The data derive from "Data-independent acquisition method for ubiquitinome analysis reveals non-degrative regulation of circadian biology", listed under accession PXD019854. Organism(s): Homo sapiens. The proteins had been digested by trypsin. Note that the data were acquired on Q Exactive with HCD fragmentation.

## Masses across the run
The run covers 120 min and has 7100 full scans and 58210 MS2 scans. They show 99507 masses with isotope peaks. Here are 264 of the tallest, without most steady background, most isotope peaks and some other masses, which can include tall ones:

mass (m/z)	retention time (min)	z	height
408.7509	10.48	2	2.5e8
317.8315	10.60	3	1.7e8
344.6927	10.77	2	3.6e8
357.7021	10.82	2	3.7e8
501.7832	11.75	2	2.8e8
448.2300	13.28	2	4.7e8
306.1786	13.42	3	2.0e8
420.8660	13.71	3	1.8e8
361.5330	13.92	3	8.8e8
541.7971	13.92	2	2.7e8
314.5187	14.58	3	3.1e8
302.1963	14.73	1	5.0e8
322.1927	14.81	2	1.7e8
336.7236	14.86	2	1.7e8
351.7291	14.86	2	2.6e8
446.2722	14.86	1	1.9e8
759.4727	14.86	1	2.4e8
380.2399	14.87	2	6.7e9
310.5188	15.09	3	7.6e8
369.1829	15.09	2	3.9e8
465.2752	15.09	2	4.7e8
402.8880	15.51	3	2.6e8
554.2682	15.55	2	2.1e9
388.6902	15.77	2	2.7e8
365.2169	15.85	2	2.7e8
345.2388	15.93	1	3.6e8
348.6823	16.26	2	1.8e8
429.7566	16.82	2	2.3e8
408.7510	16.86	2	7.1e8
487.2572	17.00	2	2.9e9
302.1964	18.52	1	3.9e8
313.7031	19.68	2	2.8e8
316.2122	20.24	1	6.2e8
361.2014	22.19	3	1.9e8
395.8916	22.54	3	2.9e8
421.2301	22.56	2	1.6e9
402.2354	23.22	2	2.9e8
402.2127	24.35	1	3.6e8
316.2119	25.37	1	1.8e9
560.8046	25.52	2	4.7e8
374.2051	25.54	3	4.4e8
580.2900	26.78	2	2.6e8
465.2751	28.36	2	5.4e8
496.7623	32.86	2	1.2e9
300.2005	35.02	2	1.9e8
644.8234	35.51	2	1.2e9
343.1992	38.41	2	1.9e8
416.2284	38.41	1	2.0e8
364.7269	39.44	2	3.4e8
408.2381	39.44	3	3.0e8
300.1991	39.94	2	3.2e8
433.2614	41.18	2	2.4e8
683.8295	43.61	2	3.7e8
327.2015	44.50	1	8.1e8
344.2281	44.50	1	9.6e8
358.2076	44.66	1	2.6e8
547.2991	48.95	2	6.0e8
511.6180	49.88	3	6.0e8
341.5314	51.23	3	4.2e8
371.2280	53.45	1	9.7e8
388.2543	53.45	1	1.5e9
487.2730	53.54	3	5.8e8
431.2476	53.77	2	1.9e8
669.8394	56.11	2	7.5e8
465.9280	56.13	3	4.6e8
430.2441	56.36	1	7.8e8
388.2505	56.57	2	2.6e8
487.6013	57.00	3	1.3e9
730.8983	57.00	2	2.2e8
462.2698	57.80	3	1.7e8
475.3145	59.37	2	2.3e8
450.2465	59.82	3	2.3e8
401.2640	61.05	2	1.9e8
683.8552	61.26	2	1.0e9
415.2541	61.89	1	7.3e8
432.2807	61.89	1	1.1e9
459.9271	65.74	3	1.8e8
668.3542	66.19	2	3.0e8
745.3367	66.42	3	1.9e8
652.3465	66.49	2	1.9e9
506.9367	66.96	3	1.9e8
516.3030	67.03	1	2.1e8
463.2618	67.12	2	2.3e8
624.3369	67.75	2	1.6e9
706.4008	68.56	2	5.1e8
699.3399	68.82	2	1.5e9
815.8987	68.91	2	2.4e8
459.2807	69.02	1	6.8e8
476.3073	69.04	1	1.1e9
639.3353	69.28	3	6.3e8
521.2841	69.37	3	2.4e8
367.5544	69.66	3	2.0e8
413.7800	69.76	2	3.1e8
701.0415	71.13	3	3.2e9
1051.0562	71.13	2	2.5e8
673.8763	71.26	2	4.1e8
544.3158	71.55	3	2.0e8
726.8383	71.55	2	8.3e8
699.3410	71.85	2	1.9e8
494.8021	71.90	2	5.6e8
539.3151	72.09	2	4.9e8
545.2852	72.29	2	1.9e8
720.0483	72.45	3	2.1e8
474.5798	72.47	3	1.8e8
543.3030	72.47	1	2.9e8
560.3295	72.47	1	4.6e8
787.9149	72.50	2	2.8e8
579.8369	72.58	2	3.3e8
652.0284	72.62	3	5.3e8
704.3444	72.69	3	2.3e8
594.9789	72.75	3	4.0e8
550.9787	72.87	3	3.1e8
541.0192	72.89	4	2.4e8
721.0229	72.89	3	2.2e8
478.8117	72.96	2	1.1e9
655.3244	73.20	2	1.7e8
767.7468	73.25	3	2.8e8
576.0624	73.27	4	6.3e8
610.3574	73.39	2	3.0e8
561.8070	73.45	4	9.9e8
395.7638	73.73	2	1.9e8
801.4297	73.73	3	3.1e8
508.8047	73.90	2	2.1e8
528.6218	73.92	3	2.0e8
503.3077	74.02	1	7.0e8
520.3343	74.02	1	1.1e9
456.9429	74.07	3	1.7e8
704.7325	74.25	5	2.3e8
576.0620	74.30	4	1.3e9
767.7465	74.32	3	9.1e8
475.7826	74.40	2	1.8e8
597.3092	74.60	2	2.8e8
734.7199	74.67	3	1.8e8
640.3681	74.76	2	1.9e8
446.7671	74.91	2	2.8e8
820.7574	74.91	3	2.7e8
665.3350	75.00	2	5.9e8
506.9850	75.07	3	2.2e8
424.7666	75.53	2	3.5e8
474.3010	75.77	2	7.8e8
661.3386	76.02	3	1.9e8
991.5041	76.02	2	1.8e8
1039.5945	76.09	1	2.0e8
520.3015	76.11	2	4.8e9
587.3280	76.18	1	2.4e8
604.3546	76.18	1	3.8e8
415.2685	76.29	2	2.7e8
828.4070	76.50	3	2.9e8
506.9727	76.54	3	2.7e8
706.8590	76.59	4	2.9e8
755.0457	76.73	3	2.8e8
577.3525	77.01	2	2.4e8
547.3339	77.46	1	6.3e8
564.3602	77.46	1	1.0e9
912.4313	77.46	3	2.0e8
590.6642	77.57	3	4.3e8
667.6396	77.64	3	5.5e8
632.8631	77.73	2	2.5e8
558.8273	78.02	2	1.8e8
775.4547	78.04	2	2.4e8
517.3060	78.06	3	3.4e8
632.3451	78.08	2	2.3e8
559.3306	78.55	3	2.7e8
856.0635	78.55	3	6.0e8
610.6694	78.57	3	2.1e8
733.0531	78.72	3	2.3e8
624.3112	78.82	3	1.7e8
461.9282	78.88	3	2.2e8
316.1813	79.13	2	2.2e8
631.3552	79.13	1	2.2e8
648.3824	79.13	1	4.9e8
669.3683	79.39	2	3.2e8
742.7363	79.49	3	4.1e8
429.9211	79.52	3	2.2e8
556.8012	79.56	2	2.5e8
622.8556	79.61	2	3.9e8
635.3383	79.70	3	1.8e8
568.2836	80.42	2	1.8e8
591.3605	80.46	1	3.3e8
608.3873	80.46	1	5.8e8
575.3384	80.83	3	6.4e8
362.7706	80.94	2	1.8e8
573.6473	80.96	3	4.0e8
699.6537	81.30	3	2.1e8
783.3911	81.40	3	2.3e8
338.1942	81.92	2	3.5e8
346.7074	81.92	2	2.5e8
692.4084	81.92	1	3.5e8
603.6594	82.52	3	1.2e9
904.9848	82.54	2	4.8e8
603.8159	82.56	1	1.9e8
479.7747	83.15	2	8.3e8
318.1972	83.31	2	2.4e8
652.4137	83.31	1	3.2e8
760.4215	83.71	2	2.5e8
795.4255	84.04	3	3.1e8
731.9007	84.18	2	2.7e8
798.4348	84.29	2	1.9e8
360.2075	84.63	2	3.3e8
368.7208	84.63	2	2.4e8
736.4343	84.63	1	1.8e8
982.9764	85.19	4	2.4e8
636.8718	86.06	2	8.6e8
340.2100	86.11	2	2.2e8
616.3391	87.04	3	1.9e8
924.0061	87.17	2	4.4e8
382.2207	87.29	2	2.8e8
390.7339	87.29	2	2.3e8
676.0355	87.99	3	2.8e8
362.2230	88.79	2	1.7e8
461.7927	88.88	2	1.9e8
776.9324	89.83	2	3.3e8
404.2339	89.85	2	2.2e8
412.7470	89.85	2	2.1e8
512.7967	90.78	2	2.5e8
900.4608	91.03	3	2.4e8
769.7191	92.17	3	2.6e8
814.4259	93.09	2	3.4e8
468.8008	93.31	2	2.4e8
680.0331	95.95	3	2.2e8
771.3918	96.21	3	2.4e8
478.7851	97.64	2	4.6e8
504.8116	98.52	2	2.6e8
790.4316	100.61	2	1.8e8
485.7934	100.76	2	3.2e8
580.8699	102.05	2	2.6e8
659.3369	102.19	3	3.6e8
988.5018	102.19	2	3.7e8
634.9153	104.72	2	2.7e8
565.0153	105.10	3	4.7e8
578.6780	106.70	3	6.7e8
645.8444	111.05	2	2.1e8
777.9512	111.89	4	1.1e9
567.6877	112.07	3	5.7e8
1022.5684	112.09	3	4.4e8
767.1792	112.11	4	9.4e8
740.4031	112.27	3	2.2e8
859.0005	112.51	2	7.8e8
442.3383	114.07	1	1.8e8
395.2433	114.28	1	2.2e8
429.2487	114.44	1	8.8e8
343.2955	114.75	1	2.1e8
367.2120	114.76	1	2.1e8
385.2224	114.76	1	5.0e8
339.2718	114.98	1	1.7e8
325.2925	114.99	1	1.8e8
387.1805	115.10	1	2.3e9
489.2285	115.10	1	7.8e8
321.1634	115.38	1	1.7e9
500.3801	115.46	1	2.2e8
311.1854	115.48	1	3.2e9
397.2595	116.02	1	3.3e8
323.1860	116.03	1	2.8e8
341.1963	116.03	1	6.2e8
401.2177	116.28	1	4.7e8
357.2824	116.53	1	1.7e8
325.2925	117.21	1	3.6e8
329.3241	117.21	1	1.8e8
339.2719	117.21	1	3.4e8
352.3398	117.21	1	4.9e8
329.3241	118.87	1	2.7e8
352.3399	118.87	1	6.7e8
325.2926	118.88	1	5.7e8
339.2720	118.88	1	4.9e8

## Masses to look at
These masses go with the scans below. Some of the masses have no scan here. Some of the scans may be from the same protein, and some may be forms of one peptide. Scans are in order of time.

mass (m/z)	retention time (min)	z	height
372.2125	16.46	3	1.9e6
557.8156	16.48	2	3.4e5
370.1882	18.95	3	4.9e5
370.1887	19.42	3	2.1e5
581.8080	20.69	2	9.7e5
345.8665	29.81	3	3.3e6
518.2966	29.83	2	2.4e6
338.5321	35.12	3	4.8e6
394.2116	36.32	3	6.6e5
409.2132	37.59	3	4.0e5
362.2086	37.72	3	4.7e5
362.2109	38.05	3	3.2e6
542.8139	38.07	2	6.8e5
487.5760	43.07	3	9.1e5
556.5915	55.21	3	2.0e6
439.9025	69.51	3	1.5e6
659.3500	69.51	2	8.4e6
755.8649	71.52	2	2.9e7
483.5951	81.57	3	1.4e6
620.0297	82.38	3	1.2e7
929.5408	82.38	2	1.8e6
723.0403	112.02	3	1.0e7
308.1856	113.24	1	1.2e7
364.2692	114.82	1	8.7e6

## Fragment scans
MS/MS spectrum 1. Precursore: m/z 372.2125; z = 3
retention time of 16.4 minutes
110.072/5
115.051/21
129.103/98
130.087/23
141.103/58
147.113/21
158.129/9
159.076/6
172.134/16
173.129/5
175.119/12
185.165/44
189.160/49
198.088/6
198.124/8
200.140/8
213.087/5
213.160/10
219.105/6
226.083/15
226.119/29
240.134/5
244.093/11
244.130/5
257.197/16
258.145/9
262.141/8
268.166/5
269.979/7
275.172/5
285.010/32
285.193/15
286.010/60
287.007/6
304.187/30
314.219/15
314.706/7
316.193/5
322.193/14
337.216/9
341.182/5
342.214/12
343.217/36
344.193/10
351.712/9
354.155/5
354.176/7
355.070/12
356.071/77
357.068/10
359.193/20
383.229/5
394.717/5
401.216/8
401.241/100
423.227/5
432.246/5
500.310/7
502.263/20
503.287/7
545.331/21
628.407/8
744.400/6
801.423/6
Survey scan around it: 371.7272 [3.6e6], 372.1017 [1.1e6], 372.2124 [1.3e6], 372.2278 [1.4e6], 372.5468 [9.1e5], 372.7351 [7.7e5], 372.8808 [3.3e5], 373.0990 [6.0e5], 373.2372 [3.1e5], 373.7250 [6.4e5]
Ion assignments:
175.119 → y1+
185.165 → a2+
213.160 → b2+
401.216 → y6++
502.263 → y4+
744.400 → y5+
801.423 → y6+
Best candidate: LVTGK(+114.04)EPTR
Est. probability: 0.90
Source protein: Caspase recruitment domain-containing protein 11 (CARD11, Q9BXL7)

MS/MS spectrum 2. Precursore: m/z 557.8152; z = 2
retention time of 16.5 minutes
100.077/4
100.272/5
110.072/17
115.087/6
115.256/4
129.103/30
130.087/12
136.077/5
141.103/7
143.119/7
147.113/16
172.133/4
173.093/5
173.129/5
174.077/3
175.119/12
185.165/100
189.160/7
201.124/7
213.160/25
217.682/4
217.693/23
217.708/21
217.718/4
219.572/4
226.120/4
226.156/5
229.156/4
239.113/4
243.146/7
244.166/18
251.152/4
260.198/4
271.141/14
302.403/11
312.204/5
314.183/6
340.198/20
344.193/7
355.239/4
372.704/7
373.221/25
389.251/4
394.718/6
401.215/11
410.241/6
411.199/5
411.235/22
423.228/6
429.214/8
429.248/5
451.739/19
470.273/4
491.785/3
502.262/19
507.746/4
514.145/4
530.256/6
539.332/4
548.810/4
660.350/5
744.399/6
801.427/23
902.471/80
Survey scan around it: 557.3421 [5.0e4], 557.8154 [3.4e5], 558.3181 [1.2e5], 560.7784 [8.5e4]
Same neutral mass as scan 1, at another charge and at about the same time. Shared peaks include that scan's b2+, y1+, y4+, y5+, y6+ and y6++.
Ion assignments:
173.129 → internal VT-CO
175.119 → y1+
185.165 → a2+
201.124 → internal VT
213.160 → b2+
372.704 → y5++
373.221 → y3+
401.215 → y6++
411.235 → b7-H2O++
451.739 → y7++
502.262 → y4+
530.256 → internal TGK(+114.04)E
548.810 → prec-H2O++
744.399 → y5+
801.427 → y6+
902.471 → y7+
Best candidate: LVTGK(+114.04)EPTR
Est. probability: 0.99
Source protein: Caspase recruitment domain-containing protein 11 (CARD11, Q9BXL7)

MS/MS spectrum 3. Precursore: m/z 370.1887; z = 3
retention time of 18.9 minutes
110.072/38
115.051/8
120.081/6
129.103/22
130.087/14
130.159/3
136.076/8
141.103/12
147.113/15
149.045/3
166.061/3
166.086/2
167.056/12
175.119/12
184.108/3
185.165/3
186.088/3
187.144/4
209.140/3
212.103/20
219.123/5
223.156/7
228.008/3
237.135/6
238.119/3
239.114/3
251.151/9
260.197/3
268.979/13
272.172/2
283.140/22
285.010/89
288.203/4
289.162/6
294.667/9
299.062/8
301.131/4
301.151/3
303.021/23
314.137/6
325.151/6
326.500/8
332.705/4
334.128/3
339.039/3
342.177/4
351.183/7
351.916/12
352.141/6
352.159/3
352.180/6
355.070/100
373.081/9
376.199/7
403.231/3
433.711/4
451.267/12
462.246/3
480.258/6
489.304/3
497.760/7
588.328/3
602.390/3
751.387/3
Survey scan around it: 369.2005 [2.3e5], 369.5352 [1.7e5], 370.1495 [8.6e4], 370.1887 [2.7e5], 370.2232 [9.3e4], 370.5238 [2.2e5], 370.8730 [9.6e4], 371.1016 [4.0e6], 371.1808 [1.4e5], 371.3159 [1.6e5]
Ion assignments:
110.072 → immonium H
136.076 → immonium Y
175.119 → y1+
288.203 → y2+
294.667 → y4++
376.199 → y5++
433.711 → y6++
451.267 → y3+
588.328 → y4+
751.387 → y5+
Best candidate: K(+114.04)DYHYLR
Est. probability: 0.99
Source protein: Zinc finger CCHC domain-containing protein 2 (ZCCHC2, Q9C0B9)

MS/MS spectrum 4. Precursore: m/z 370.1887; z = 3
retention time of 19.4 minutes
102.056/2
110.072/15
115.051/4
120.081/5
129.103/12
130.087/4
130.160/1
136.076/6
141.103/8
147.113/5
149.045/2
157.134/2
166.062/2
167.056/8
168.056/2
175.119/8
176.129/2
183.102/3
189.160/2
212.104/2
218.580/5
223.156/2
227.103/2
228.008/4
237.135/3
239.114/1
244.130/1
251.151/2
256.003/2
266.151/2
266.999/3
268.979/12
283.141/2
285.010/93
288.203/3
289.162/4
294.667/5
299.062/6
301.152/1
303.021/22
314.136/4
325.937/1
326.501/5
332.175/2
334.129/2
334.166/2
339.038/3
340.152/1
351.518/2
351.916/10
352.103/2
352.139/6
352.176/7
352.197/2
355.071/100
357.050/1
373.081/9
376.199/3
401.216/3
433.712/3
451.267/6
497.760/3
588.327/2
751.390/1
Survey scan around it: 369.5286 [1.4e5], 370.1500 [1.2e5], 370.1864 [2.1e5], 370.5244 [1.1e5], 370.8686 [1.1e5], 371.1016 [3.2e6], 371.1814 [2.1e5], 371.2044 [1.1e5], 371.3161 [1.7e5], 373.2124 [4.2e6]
The same precursor as scan 3. Shared peaks include scan 3's y1+, y2+, y3+, y4+, y4++, y5+, y5++ and y6++.
Ion assignments:
110.072 → immonium H
136.076 → immonium Y
175.119 → y1+
288.203 → y2+
294.667 → y4++
376.199 → y5++
433.712 → y6++
451.267 → y3+
588.327 → y4+
751.390 → y5+
Best candidate: K(+114.04)DYHYLR
Est. probability: 0.90
Source protein: Zinc finger CCHC domain-containing protein 2 (ZCCHC2, Q9C0B9)

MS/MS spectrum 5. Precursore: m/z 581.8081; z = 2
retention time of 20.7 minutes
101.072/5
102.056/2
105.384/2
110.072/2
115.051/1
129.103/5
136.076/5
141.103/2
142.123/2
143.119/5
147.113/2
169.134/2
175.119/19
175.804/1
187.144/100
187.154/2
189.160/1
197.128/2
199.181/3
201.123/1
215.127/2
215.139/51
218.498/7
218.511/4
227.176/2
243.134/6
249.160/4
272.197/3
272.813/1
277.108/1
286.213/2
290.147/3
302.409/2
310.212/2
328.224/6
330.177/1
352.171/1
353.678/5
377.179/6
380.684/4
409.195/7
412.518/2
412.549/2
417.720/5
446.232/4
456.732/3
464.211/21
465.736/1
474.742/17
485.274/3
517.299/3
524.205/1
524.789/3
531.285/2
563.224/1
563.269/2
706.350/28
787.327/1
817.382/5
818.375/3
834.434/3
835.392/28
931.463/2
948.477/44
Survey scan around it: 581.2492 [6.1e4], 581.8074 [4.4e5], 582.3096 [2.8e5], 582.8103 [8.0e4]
Ion assignments:
102.056 → immonium E
175.119 → y1+
187.144 → a2+
197.128 → b2-H2O+
199.181 → internal LL-CO
215.139 → b2+
227.176 → internal LL
243.134 → internal LE
290.147 → y2+
310.212 → b3-H2O+
328.224 → b3+
330.177 → internal K(+114.04)S
353.678 → y5++
377.179 → y3+
409.195 → y6-H2O++
464.211 → y4+
465.736 → y7-H2O++
474.742 → y7++
485.274 → internal LEK(+114.04)
531.285 → y8++
706.350 → y5+
817.382 → y6-H2O+
835.392 → y6+
948.477 → y7+
Best candidate: TLLEK(+114.04)SSDR
Est. probability: 0.99
Source protein: Protein MMS22-like (MMS22L, Q6ZRQ5)

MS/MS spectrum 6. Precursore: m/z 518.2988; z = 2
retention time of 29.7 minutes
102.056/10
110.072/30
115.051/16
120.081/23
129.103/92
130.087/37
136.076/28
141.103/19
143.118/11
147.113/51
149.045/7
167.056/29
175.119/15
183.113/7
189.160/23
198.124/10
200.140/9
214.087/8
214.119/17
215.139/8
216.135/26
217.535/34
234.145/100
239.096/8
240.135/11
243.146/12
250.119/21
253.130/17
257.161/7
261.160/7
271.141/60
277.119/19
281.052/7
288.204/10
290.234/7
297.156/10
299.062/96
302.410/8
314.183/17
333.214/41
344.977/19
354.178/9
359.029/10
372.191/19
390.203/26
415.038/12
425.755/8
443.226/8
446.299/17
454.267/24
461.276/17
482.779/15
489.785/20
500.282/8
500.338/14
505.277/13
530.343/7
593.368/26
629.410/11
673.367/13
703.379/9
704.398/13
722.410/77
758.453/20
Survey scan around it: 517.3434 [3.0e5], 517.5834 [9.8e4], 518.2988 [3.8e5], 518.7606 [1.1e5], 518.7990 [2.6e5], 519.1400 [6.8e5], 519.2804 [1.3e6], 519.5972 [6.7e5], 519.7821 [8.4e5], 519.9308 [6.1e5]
Ion assignments:
102.056 → immonium E
120.081 → immonium F
129.103 → y1-H2O+
130.087 → y1-NH3+
147.113 → y1+
215.139 → y4-NH3++
216.135 → y2-H2O+
234.145 → y2+
297.156 → b2-NH3+
314.183 → b2+
333.214 → y3+
372.191 → internal EFL-H2O
390.203 → internal EFL
443.226 → b3+
446.299 → y4+
482.779 → y7++
593.368 → y5+
703.379 → b5+
704.398 → y6-H2O+
722.410 → y6+
Best candidate: AK(+114.04)EFLVSK
Est. probability: 0.99
Source protein: Protein MMS22-like (MMS22L, Q6ZRQ5)

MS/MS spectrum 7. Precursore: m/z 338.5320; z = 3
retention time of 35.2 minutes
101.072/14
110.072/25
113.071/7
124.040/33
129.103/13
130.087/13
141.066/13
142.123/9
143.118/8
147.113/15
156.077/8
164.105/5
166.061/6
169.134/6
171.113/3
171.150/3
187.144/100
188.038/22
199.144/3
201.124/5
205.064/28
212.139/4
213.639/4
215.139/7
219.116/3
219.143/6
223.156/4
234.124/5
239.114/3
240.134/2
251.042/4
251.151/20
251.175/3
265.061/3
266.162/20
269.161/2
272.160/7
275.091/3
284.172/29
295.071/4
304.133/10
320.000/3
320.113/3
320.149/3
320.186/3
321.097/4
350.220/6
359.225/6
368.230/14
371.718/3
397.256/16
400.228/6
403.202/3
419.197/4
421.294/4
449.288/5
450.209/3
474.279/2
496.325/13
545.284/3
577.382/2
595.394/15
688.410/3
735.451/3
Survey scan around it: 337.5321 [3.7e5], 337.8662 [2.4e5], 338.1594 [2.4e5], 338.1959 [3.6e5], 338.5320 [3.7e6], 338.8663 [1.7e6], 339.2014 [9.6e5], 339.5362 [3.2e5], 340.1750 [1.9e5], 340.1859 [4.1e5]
Ion assignments: no ion series assigned
Best candidate: no reliable match

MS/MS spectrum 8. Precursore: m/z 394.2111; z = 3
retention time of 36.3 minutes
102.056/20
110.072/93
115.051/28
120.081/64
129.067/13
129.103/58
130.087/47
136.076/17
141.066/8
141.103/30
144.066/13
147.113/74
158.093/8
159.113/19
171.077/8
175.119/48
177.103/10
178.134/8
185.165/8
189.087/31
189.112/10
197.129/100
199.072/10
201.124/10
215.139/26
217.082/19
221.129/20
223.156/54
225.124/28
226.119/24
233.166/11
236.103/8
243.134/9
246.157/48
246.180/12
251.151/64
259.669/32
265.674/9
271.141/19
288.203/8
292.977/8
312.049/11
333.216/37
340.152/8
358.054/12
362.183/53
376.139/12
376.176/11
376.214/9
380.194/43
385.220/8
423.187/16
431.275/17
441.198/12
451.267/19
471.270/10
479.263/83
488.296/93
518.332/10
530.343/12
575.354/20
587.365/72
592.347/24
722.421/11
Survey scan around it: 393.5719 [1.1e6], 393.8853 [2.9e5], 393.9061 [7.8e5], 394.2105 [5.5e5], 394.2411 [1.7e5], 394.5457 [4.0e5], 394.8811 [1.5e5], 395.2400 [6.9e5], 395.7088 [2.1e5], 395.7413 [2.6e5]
Ion assignments:
102.056 → a1+
120.081 → immonium F
129.103 → y1-H2O+
130.087 → y1-NH3+
147.113 → y1+
215.139 → a2+
225.124 → b2-H2O+
243.134 → b2+
246.180 → y2+
333.216 → y3+
340.152 → b3-H2O+
441.198 → b4-H2O+
575.354 → y4+
722.421 → y5+
Best candidate: ELDTFK(+114.04)SVK
Est. probability: 0.99
Source protein: Protein BCAP (ODF2L, Q9ULJ1)

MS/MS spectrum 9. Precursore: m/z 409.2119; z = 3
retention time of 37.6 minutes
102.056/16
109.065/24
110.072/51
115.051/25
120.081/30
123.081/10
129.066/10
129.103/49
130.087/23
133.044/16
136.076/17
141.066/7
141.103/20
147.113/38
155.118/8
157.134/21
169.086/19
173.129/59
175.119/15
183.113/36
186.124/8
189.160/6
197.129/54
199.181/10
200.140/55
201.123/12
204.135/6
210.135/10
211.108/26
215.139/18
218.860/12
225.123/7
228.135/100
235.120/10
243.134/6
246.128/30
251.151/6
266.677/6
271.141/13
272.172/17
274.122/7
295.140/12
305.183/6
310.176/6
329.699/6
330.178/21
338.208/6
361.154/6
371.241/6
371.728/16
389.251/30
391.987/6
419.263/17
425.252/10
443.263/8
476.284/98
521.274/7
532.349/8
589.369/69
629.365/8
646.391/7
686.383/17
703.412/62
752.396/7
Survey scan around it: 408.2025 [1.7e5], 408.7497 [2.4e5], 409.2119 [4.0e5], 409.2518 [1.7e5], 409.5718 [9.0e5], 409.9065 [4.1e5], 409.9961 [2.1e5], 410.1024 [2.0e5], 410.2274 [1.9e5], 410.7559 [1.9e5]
Ion assignments: no ion series assigned
Best candidate: not identified

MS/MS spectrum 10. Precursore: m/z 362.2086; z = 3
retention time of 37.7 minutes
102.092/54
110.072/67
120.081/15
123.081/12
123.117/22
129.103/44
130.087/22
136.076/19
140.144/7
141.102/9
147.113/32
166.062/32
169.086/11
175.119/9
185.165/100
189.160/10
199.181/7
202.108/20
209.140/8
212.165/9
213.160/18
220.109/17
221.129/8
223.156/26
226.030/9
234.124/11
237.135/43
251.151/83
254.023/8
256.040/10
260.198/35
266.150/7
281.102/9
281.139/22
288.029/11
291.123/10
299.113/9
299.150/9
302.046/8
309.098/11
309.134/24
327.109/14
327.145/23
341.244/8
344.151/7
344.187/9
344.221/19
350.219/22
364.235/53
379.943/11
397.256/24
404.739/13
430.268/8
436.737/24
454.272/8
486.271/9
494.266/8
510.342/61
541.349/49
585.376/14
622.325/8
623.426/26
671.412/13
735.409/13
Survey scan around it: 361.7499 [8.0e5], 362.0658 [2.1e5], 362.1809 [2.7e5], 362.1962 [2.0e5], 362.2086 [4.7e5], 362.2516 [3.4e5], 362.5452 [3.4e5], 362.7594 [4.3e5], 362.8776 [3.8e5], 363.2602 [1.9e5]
Ion assignments:
110.072 → immonium H
129.103 → y1-H2O+
130.087 → y1-NH3+
147.113 → y1+
185.165 → a2+
213.160 → b2+
260.198 → y2+
350.219 → b3+
404.739 → y7-CH4SO++
430.268 → y4-CH4SO+
436.737 → y7++
454.272 → y8-CH4SO++
486.271 → y8++
494.266 → y4+
622.325 → y5+
671.412 → y6-CH4SO+
735.409 → y6+
Best candidate: LVHIQSM(+15.99)LK
Est. probability: 0.90
Source protein: DENN domain-containing protein 2B (DENND2B, P78524)

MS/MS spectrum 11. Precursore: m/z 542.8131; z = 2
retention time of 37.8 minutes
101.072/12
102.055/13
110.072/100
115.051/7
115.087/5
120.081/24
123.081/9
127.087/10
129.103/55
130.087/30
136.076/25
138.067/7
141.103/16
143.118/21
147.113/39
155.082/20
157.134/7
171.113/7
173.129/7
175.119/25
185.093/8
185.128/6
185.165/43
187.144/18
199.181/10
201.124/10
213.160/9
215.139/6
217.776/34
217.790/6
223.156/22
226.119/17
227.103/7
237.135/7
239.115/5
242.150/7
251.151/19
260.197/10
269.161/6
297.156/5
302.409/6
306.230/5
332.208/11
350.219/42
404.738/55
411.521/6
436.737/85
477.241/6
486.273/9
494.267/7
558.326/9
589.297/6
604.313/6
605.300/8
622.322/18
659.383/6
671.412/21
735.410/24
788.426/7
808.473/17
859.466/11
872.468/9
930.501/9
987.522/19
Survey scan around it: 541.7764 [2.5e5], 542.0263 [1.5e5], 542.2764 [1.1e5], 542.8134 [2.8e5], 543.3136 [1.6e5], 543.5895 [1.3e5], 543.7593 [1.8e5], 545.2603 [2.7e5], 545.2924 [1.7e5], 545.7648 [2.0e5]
The same neutral mass as scan 10, at another charge and at about the same time. Recurring here: scan 10's b3+, y1+, y2+, y4+, y5+, y6+, y7++ and y8++.
Ion assignments:
101.072 → immonium Q
110.072 → immonium H
129.103 → y1-H2O+
130.087 → y1-NH3+
147.113 → y1+
185.165 → a2+
213.160 → b2+
223.156 → internal HI-CO
237.135 → internal VH
242.150 → internal IQ
251.151 → internal HI
260.197 → y2+
332.208 → b3-H2O+
350.219 → b3+
404.738 → y7-CH4SO++
436.737 → y7++
477.241 → y4-NH3+
486.273 → y8++
494.267 → y4+
558.326 → y5-CH4SO+
604.313 → y5-H2O+
605.300 → y5-NH3+
622.322 → y5+
671.412 → y6-CH4SO+
735.410 → y6+
808.473 → y7-CH4SO+
872.468 → y7+
Best candidate: LVHIQSM(+15.99)LK
Est. probability: 0.99
Source protein: DENN domain-containing protein 2B (DENND2B, P78524)

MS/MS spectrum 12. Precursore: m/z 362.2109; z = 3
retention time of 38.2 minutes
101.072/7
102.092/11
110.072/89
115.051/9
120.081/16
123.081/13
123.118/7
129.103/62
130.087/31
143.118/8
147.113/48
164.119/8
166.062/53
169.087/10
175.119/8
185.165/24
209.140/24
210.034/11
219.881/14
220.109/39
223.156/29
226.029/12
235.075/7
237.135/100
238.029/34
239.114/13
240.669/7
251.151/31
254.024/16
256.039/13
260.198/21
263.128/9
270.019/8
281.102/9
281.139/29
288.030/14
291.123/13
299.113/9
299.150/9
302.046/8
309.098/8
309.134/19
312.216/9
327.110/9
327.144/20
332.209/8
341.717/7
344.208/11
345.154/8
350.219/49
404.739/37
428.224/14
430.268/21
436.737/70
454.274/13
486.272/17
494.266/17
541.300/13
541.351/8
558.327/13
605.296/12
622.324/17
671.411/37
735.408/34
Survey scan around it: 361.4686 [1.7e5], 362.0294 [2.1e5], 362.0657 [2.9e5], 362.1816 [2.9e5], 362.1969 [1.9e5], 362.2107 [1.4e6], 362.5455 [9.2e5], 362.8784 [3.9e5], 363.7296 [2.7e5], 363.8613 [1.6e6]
The same neutral mass as scan 11, in a different charge state and at about the same time. Shared peaks include scan 11's b3+, y1+, y2+, y4+, y5+, y6+, y7++ and y8++.
Ion assignments:
101.072 → immonium Q
110.072 → immonium H
129.103 → y1-H2O+
130.087 → y1-NH3+
147.113 → y1+
185.165 → a2+
260.198 → y2+
332.209 → b3-H2O+
350.219 → b3+
404.739 → y7-CH4SO++
428.224 → y7-NH3++
430.268 → y4-CH4SO+
436.737 → y7++
454.274 → y8-CH4SO++
486.272 → y8++
494.266 → y4+
558.327 → y5-CH4SO+
605.296 → y5-NH3+
622.324 → y5+
671.411 → y6-CH4SO+
735.408 → y6+
Best candidate: LVHIQSM(+15.99)LK
Est. probability: 0.99
Source protein: DENN domain-containing protein 2B (DENND2B, P78524)

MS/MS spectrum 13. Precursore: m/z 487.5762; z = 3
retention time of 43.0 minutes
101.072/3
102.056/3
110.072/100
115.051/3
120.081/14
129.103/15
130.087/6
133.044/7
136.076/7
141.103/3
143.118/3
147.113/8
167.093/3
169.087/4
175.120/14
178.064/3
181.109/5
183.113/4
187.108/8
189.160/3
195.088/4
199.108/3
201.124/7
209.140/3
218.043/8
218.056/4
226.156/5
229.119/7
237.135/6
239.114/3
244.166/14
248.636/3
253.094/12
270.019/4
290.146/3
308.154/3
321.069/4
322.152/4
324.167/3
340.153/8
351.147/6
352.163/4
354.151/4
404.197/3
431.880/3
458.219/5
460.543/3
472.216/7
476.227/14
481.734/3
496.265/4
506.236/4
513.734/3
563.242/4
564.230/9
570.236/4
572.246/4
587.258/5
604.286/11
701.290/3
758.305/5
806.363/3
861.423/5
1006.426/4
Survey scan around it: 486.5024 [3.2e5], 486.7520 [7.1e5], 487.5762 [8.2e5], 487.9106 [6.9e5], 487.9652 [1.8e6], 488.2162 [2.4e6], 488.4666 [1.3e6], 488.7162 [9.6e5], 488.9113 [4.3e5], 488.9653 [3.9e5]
Ion assignments:
101.072 → immonium Q
102.056 → immonium E
175.120 → y1+
201.124 → a2+
229.119 → b2+
290.146 → y2+
340.153 → b3-H2O+
458.219 → y3-H2O+
476.227 → y3+
587.258 → y4-NH3+
604.286 → y4+
861.423 → y7+
Best candidate: LDEK(+114.04)GSLQWDR
Est. probability: 0.95
Source protein: 5'-nucleotidase domain-containing protein 2 (NT5DC2, Q9H857)
Likely co-fragmented peptide: HDVM(+15.99)AHVHTFGHC(+57.02)C(+57.02)PK, charge 4, m/z 487.96; its peaks: y1+ 147.113, y2+ 244.166, b2+ 253.094, b3+ 352.163, y3+ 404.197, y4+ 564.230, b5+ 570.236, y5+ 701.290, y6+ 758.305, b7+ 806.363, y8+ 1006.426

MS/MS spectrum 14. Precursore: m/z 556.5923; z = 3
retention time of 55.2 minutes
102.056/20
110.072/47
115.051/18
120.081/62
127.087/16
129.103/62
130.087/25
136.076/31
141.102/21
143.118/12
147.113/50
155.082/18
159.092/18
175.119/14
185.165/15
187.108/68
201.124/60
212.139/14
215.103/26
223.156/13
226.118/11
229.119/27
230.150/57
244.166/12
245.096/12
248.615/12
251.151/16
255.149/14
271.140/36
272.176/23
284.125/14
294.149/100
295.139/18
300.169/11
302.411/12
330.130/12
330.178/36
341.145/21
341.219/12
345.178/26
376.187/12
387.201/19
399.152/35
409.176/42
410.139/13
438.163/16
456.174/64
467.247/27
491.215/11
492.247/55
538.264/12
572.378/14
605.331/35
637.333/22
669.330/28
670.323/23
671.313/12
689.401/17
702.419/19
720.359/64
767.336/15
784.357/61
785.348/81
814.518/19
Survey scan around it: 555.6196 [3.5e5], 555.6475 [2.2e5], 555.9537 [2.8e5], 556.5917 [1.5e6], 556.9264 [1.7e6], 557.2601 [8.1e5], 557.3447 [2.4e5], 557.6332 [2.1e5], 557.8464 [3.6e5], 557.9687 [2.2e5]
Ion assignments:
102.056 → immonium E
120.081 → immonium F
129.103 → y1-H2O+
130.087 → y1-NH3+
147.113 → y1+
230.150 → y2-CH4SO+
271.140 → b5++
284.125 → internal PGE
294.149 → y2+
330.130 → internal DVD
330.178 → b2+
341.145 → internal GPGE
345.178 → y3-CH4SO+
376.187 → internal DLF
387.201 → b3+
399.152 → internal PGED
409.176 → y3+
410.139 → internal FDM(+15.99)
491.215 → b9-H2O++
492.247 → y4-CH4SO+
605.331 → y5-CH4SO+
669.330 → y5+
670.323 → b6+
720.359 → y6-CH4SO+
767.336 → b7-H2O+
784.357 → y6+
785.348 → b7+
Best candidate: SK(+114.04)GPGEDVDLFDM(+15.99)K
Est. probability: 0.99
Source protein: Centromere protein N (CENPN, Q96H22)

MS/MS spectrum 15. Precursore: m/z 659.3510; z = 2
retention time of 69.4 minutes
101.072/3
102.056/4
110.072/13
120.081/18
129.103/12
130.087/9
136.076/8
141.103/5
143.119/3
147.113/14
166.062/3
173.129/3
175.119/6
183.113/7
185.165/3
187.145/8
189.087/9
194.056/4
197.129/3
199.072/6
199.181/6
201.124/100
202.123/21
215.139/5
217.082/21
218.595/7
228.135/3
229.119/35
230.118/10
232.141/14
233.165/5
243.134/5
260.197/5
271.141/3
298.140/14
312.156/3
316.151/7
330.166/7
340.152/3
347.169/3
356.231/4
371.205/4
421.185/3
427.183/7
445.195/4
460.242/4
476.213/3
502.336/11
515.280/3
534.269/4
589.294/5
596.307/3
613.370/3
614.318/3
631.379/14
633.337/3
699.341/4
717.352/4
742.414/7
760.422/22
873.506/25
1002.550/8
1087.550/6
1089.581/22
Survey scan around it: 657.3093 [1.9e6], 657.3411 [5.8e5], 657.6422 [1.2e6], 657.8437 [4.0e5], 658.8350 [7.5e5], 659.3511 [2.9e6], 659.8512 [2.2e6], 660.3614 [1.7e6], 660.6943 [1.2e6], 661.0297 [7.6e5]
Ion assignments:
102.056 → immonium E
129.103 → y1-H2O+
130.087 → y1-NH3+
147.113 → y1+
189.087 → internal SE-CO
199.072 → internal SE-H2O
201.124 → a2+
215.139 → internal EL-CO
217.082 → internal SE
229.119 → b2+
243.134 → internal EL
260.197 → y2+
298.140 → b3-H2O+
312.156 → internal LSE-H2O
316.151 → b3+
330.166 → internal LSE
356.231 → internal K(+114.04)L
427.183 → b4-H2O+
445.195 → b4+
502.336 → y3+
613.370 → y4-H2O+
614.318 → internal LEEK(+114.04)
631.379 → y4+
742.414 → y5-H2O+
760.422 → y5+
873.506 → y6+
1002.550 → y7+
1089.581 → y8+
Best candidate: DLSELEEK(+114.04)LK
Est. probability: 0.99
Source protein: Leucine carboxyl methyltransferase 1 (LCMT1, Q9UIC8)

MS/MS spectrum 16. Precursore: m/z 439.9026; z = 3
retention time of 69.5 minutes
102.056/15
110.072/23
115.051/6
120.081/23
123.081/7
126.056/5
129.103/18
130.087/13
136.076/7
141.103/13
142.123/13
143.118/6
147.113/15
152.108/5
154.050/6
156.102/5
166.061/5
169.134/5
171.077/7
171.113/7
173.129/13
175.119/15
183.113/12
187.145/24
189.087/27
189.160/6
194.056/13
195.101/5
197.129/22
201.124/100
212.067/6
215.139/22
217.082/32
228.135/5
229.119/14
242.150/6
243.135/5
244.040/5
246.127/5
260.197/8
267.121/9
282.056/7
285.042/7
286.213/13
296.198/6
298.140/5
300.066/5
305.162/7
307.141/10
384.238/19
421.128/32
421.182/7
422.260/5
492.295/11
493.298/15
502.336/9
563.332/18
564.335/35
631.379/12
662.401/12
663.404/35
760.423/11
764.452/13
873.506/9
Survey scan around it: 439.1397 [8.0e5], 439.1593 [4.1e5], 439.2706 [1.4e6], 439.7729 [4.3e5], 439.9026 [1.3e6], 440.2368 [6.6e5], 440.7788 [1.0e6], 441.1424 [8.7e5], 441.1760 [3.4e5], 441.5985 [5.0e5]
The same neutral mass as scan 15, in a different charge state and at about the same time. Recurring here: scan 15's b2+, y1+, y2+, y3+, y4+, y5+ and y6+.
Ion assignments:
102.056 → immonium E
129.103 → y1-H2O+
130.087 → y1-NH3+
147.113 → y1+
201.124 → a2+
229.119 → b2+
260.197 → y2+
298.140 → b3-H2O+
502.336 → y3+
631.379 → y4+
760.423 → y5+
873.506 → y6+
Best candidate: DLSELEEK(+114.04)LK
Est. probability: 0.99
Source protein: Leucine carboxyl methyltransferase 1 (LCMT1, Q9UIC8)

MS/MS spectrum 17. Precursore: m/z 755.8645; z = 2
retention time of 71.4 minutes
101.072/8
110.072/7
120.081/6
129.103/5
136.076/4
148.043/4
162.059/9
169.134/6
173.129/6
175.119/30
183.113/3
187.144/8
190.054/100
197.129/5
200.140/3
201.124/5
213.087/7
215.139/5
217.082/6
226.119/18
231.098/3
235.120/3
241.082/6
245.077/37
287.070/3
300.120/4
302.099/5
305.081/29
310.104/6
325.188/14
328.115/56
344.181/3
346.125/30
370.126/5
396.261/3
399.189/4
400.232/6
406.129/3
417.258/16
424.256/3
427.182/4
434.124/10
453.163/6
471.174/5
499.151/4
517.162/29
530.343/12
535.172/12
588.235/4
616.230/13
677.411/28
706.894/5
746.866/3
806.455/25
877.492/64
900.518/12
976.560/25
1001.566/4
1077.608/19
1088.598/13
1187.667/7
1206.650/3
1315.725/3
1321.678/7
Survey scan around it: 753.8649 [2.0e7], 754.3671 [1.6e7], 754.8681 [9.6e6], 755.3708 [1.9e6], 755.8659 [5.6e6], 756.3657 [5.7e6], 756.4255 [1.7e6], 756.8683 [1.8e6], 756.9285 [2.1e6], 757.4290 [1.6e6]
Ion assignments:
120.081 → immonium F
162.059 → a1+
173.129 → internal TV-CO
175.119 → y1+
183.113 → internal TV-H2O
190.054 → b1+
201.124 → internal TV
213.087 → internal ET-H2O
217.082 → internal DE-CO
231.098 → internal ET
241.082 → b2-CH4SO+
245.077 → internal DE
287.070 → b2-H2O+
305.081 → b2+
328.115 → internal DET-H2O
346.125 → internal DET
370.126 → b3-CH4SO+
400.232 → y2-NH3+
406.129 → a3+
417.258 → y2+
434.124 → b3+
471.174 → b4-CH4SO+
517.162 → b4-H2O+
530.343 → y3+
535.172 → b4+
616.230 → b5-H2O+
677.411 → y4+
746.866 → prec-H2O++
806.455 → y5+
877.492 → y6+
976.560 → y7+
1077.608 → y8+
1206.650 → y9+
1321.678 → y10+
Best candidate: (+42.01)-M(+15.99)DETVAEFIK(+114.04)R
Est. probability: 0.99
Source protein: Centromere protein N (CENPN, Q96H22)

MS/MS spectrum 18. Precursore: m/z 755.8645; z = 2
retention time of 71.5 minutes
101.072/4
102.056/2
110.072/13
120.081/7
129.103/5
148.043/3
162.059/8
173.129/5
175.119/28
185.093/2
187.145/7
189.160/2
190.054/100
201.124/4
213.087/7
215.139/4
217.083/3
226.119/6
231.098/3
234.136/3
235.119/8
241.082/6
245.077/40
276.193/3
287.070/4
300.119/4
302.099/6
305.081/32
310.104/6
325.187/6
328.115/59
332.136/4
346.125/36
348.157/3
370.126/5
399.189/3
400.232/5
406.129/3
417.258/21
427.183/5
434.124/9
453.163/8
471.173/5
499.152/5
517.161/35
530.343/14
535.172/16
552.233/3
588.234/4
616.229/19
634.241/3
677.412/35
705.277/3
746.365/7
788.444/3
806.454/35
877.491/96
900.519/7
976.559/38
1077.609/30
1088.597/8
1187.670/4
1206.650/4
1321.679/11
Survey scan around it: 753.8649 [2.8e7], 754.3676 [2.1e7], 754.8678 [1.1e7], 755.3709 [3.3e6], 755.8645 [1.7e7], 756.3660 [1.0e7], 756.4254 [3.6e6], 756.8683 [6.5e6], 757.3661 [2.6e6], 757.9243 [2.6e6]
Same precursor as scan 17 and at about the same time. Shared peaks include that scan's y3+, y4+, y5+, y6+, y7+, y8+, y9+ and y10+.
Ion assignments:
102.056 → immonium E
120.081 → immonium F
162.059 → a1+
173.129 → internal TV-CO
175.119 → y1+
190.054 → b1+
201.124 → internal TV
213.087 → internal ET-H2O
217.083 → internal DE-CO
231.098 → internal ET
241.082 → b2-CH4SO+
245.077 → internal DE
287.070 → b2-H2O+
305.081 → b2+
328.115 → internal DET-H2O
346.125 → internal DET
348.157 → internal AEF
370.126 → b3-CH4SO+
400.232 → y2-NH3+
406.129 → a3+
417.258 → y2+
434.124 → b3+
471.173 → b4-CH4SO+
517.161 → b4-H2O+
530.343 → y3+
535.172 → b4+
616.229 → b5-H2O+
634.241 → b5+
677.412 → y4+
705.277 → b6+
788.444 → y5-H2O+
806.454 → y5+
877.491 → y6+
976.559 → y7+
1077.609 → y8+
1206.650 → y9+
1321.679 → y10+
Best candidate: (+42.01)-M(+15.99)DETVAEFIK(+114.04)R
Est. probability: 0.99
Source protein: Centromere protein N (CENPN, Q96H22)

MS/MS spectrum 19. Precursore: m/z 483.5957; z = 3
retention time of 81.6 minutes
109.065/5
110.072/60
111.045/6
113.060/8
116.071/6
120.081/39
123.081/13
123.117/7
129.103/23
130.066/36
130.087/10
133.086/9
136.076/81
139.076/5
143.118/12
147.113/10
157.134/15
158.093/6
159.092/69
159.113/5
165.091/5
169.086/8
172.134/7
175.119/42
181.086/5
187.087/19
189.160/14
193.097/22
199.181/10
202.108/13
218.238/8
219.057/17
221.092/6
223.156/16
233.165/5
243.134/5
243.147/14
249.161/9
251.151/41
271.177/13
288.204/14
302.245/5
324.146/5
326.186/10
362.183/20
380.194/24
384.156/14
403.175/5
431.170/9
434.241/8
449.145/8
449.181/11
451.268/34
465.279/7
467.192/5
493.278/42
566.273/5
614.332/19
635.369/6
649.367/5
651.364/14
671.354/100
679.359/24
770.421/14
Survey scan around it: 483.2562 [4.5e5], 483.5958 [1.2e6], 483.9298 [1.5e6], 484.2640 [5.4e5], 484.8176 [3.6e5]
Ion assignments:
110.072 → immonium H
136.076 → immonium Y
158.093 → y1-NH3+
159.092 → immonium W
175.119 → y1+
193.097 → internal GY-CO
221.092 → internal GY
223.156 → a2+
243.134 → internal LE
251.151 → b2+
271.177 → y2-NH3+
288.204 → y2+
362.183 → b3-H2O+
380.194 → b3+
384.156 → internal GYY
434.241 → y3-NH3+
451.268 → y3+
493.278 → b4+
614.332 → y4+
651.364 → a5+
671.354 → y5+
679.359 → b5+
770.421 → y6+
Best candidate: HLELWVGYYIR
Est. probability: 0.99
Source protein: Phosphatidylinositol-3,5-bisphosphate 3-phosphatase MTMR2 (MTMR2, Q13614)

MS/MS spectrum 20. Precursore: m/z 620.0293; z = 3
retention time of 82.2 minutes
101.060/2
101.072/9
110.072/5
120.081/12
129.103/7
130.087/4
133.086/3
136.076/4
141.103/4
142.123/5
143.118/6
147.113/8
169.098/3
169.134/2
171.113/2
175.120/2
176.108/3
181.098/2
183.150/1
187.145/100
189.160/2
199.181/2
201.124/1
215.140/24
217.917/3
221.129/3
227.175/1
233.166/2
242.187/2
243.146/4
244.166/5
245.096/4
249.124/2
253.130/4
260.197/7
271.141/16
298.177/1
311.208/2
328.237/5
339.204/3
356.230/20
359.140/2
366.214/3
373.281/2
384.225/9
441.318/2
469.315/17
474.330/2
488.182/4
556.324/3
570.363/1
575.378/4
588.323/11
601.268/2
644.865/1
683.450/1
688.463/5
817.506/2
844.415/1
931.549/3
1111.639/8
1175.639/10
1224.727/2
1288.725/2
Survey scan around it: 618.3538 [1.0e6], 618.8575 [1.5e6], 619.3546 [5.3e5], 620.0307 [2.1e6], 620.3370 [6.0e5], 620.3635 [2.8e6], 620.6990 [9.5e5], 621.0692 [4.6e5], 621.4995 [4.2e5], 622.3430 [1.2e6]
Ion assignments:
129.103 → y1-H2O+
130.087 → y1-NH3+
147.113 → y1+
187.145 → y3++
199.181 → internal IL-CO
215.140 → b2+
227.175 → internal IL
242.187 → y2-H2O+
245.096 → internal PM(+15.99)
260.197 → y2+
328.237 → internal LK(+114.04)-CO
356.230 → internal LK(+114.04)
359.140 → internal PM(+15.99)N
373.281 → y3+
469.315 → internal ILK(+114.04)
474.330 → y4+
488.182 → internal PM(+15.99)NE
556.324 → y10-CH4SO++
570.363 → b4+
575.378 → y5+
588.323 → y10++
601.268 → internal PM(+15.99)NEL
644.865 → y11++
683.450 → b5+
688.463 → y6+
817.506 → y7+
931.549 → y8+
1111.639 → y10-CH4SO+
1175.639 → y10+
1224.727 → y11-CH4SO+
1288.725 → y11+
Best candidate: TILK(+114.04)IPM(+15.99)NELTTILK
Est. probability: 0.99
Source protein: Centromere protein N (CENPN, Q96H22)

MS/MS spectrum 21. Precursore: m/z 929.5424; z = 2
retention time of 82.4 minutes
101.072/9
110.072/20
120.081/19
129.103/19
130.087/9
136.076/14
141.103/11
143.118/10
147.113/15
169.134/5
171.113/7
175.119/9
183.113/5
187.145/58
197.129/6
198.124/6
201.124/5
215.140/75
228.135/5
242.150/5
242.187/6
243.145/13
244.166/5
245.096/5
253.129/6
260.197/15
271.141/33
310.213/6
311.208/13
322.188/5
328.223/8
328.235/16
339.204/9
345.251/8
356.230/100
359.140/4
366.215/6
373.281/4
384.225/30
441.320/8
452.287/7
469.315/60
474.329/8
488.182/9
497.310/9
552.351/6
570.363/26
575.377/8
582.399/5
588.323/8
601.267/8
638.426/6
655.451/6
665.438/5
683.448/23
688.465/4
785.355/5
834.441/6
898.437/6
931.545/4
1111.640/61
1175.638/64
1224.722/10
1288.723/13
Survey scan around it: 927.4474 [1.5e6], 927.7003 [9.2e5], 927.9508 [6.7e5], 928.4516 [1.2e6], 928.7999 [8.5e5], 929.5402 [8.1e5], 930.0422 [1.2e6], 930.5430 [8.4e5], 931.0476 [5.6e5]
The same neutral mass as scan 20, in a different charge state and at about the same time. The peaks in common include that scan's y3+, y4+, y5+, y6+, y8+, y10+, y10++ and y11+.
Ion assignments:
129.103 → y1-H2O+
130.087 → y1-NH3+
147.113 → y1+
187.145 → a2+
197.129 → b2-H2O+
215.140 → b2+
242.187 → y2-H2O+
260.197 → y2+
310.213 → b3-H2O+
328.223 → b3+
359.140 → internal PM(+15.99)N
373.281 → y3+
469.315 → internal ILK(+114.04)
474.329 → y4+
488.182 → internal PM(+15.99)NE
552.351 → b4-H2O+
570.363 → b4+
575.377 → y5+
582.399 → internal ILK(+114.04)I
588.323 → y10++
601.267 → internal PM(+15.99)NEL
655.451 → a5+
665.438 → b5-H2O+
683.448 → b5+
688.465 → y6+
931.545 → y8+
1111.640 → y10-CH4SO+
1175.638 → y10+
1224.722 → y11-CH4SO+
1288.723 → y11+
Best candidate: TILK(+114.04)IPM(+15.99)NELTTILK
Est. probability: 0.99
Source protein: Centromere protein N (CENPN, Q96H22)

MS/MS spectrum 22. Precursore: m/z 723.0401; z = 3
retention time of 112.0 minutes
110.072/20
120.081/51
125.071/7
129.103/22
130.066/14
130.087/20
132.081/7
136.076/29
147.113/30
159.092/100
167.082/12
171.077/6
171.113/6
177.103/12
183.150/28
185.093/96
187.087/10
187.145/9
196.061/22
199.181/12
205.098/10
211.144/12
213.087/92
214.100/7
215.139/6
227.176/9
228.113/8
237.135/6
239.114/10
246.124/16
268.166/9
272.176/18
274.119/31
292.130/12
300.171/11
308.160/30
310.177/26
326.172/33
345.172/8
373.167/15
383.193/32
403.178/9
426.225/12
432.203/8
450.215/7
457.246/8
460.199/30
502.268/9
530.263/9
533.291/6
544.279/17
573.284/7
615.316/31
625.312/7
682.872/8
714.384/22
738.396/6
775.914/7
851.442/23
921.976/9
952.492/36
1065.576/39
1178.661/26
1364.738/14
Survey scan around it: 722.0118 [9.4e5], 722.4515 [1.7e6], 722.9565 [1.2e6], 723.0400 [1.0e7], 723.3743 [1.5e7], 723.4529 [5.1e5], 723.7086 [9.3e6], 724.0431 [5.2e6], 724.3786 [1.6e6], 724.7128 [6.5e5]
Ion assignments:
110.072 → immonium H
120.081 → immonium F
129.103 → y1-H2O+
130.087 → y1-NH3+
136.076 → immonium Y
147.113 → y1+
159.092 → immonium W
171.113 → internal LG
177.103 → internal GF-CO
183.150 → internal PL-CO
185.093 → a2+
187.145 → internal IT-CO
199.181 → internal II-CO
205.098 → internal GF
211.144 → internal PL
213.087 → b2+
215.139 → internal IT
227.176 → internal II
237.135 → internal HV
239.114 → internal TH
246.124 → internal SW-CO
268.166 → internal PLG
272.176 → internal WI-CO
274.119 → internal SW
292.130 → internal GFS
300.171 → internal WI
308.160 → y5++
310.177 → y2+
326.172 → b3+
345.172 → internal WW-CO
373.167 → internal WW
383.193 → b4+
426.225 → y7++
457.246 → y3+
460.199 → internal SWW
502.268 → a5+
530.263 → b5+
533.291 → y9++
544.279 → y4+
573.284 → internal SWWI
615.316 → y5+
682.872 → y11++
714.384 → y6+
775.914 → y12++
851.442 → y7+
952.492 → y8+
1065.576 → y9+
1178.661 → y10+
1364.738 → y11+
Best candidate: DPLGFSWWIITHVASFYK
Est. probability: 0.99
Source protein: Protein MMS22-like (MMS22L, Q6ZRQ5)

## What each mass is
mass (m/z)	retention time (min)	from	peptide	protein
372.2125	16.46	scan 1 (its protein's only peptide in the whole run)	LVTGK(+114.04)EPTR	CARD11 (rests on one peptide)
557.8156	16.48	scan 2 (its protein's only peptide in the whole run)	LVTGK(+114.04)EPTR	CARD11 (rests on one peptide)
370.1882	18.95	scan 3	K(+114.04)DYHYLR	ZCCHC2
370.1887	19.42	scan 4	K(+114.04)DYHYLR	ZCCHC2
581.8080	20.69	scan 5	TLLEK(+114.04)SSDR	MMS22L
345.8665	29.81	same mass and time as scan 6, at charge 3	AK(+114.04)EFLVSK	MMS22L
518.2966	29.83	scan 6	AK(+114.04)EFLVSK	MMS22L
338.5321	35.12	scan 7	unknown	-
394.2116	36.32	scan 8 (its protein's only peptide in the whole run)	ELDTFK(+114.04)SVK	ODF2L (rests on one peptide)
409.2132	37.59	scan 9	unknown	-
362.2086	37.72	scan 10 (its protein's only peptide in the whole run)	LVHIQSM(+15.99)LK	DENND2B (rests on one peptide)
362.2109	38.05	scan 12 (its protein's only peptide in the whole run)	LVHIQSM(+15.99)LK	DENND2B (rests on one peptide)
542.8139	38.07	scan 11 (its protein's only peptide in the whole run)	LVHIQSM(+15.99)LK	DENND2B (rests on one peptide)
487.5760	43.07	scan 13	LDEK(+114.04)GSLQWDR	NT5DC2
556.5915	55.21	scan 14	SK(+114.04)GPGEDVDLFDM(+15.99)K	CENPN
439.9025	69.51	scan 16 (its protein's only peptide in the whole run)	DLSELEEK(+114.04)LK	LCMT1 (rests on one peptide)
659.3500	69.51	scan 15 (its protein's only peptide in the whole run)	DLSELEEK(+114.04)LK	LCMT1 (rests on one peptide)
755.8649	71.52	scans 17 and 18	(+42.01)-M(+15.99)DETVAEFIK(+114.04)R	CENPN
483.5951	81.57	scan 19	HLELWVGYYIR	MTMR2
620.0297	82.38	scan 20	TILK(+114.04)IPM(+15.99)NELTTILK	CENPN
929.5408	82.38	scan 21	TILK(+114.04)IPM(+15.99)NELTTILK	CENPN
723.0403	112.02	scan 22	DPLGFSWWIITHVASFYK	MMS22L
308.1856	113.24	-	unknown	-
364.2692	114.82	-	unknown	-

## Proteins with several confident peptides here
- Scans 5, 6 and 22: 3 peptides of Protein MMS22-like (MMS22L, Q6ZRQ5). These scans cover residues 326-334, 346-363 and 603-610 of its 1243 residues.
- Scans 14, 17, 18, 20 and 21: 3 peptides of Centromere protein N (CENPN, Q96H22). These scans cover residues 1-26 and 89-102 of its 339 residues.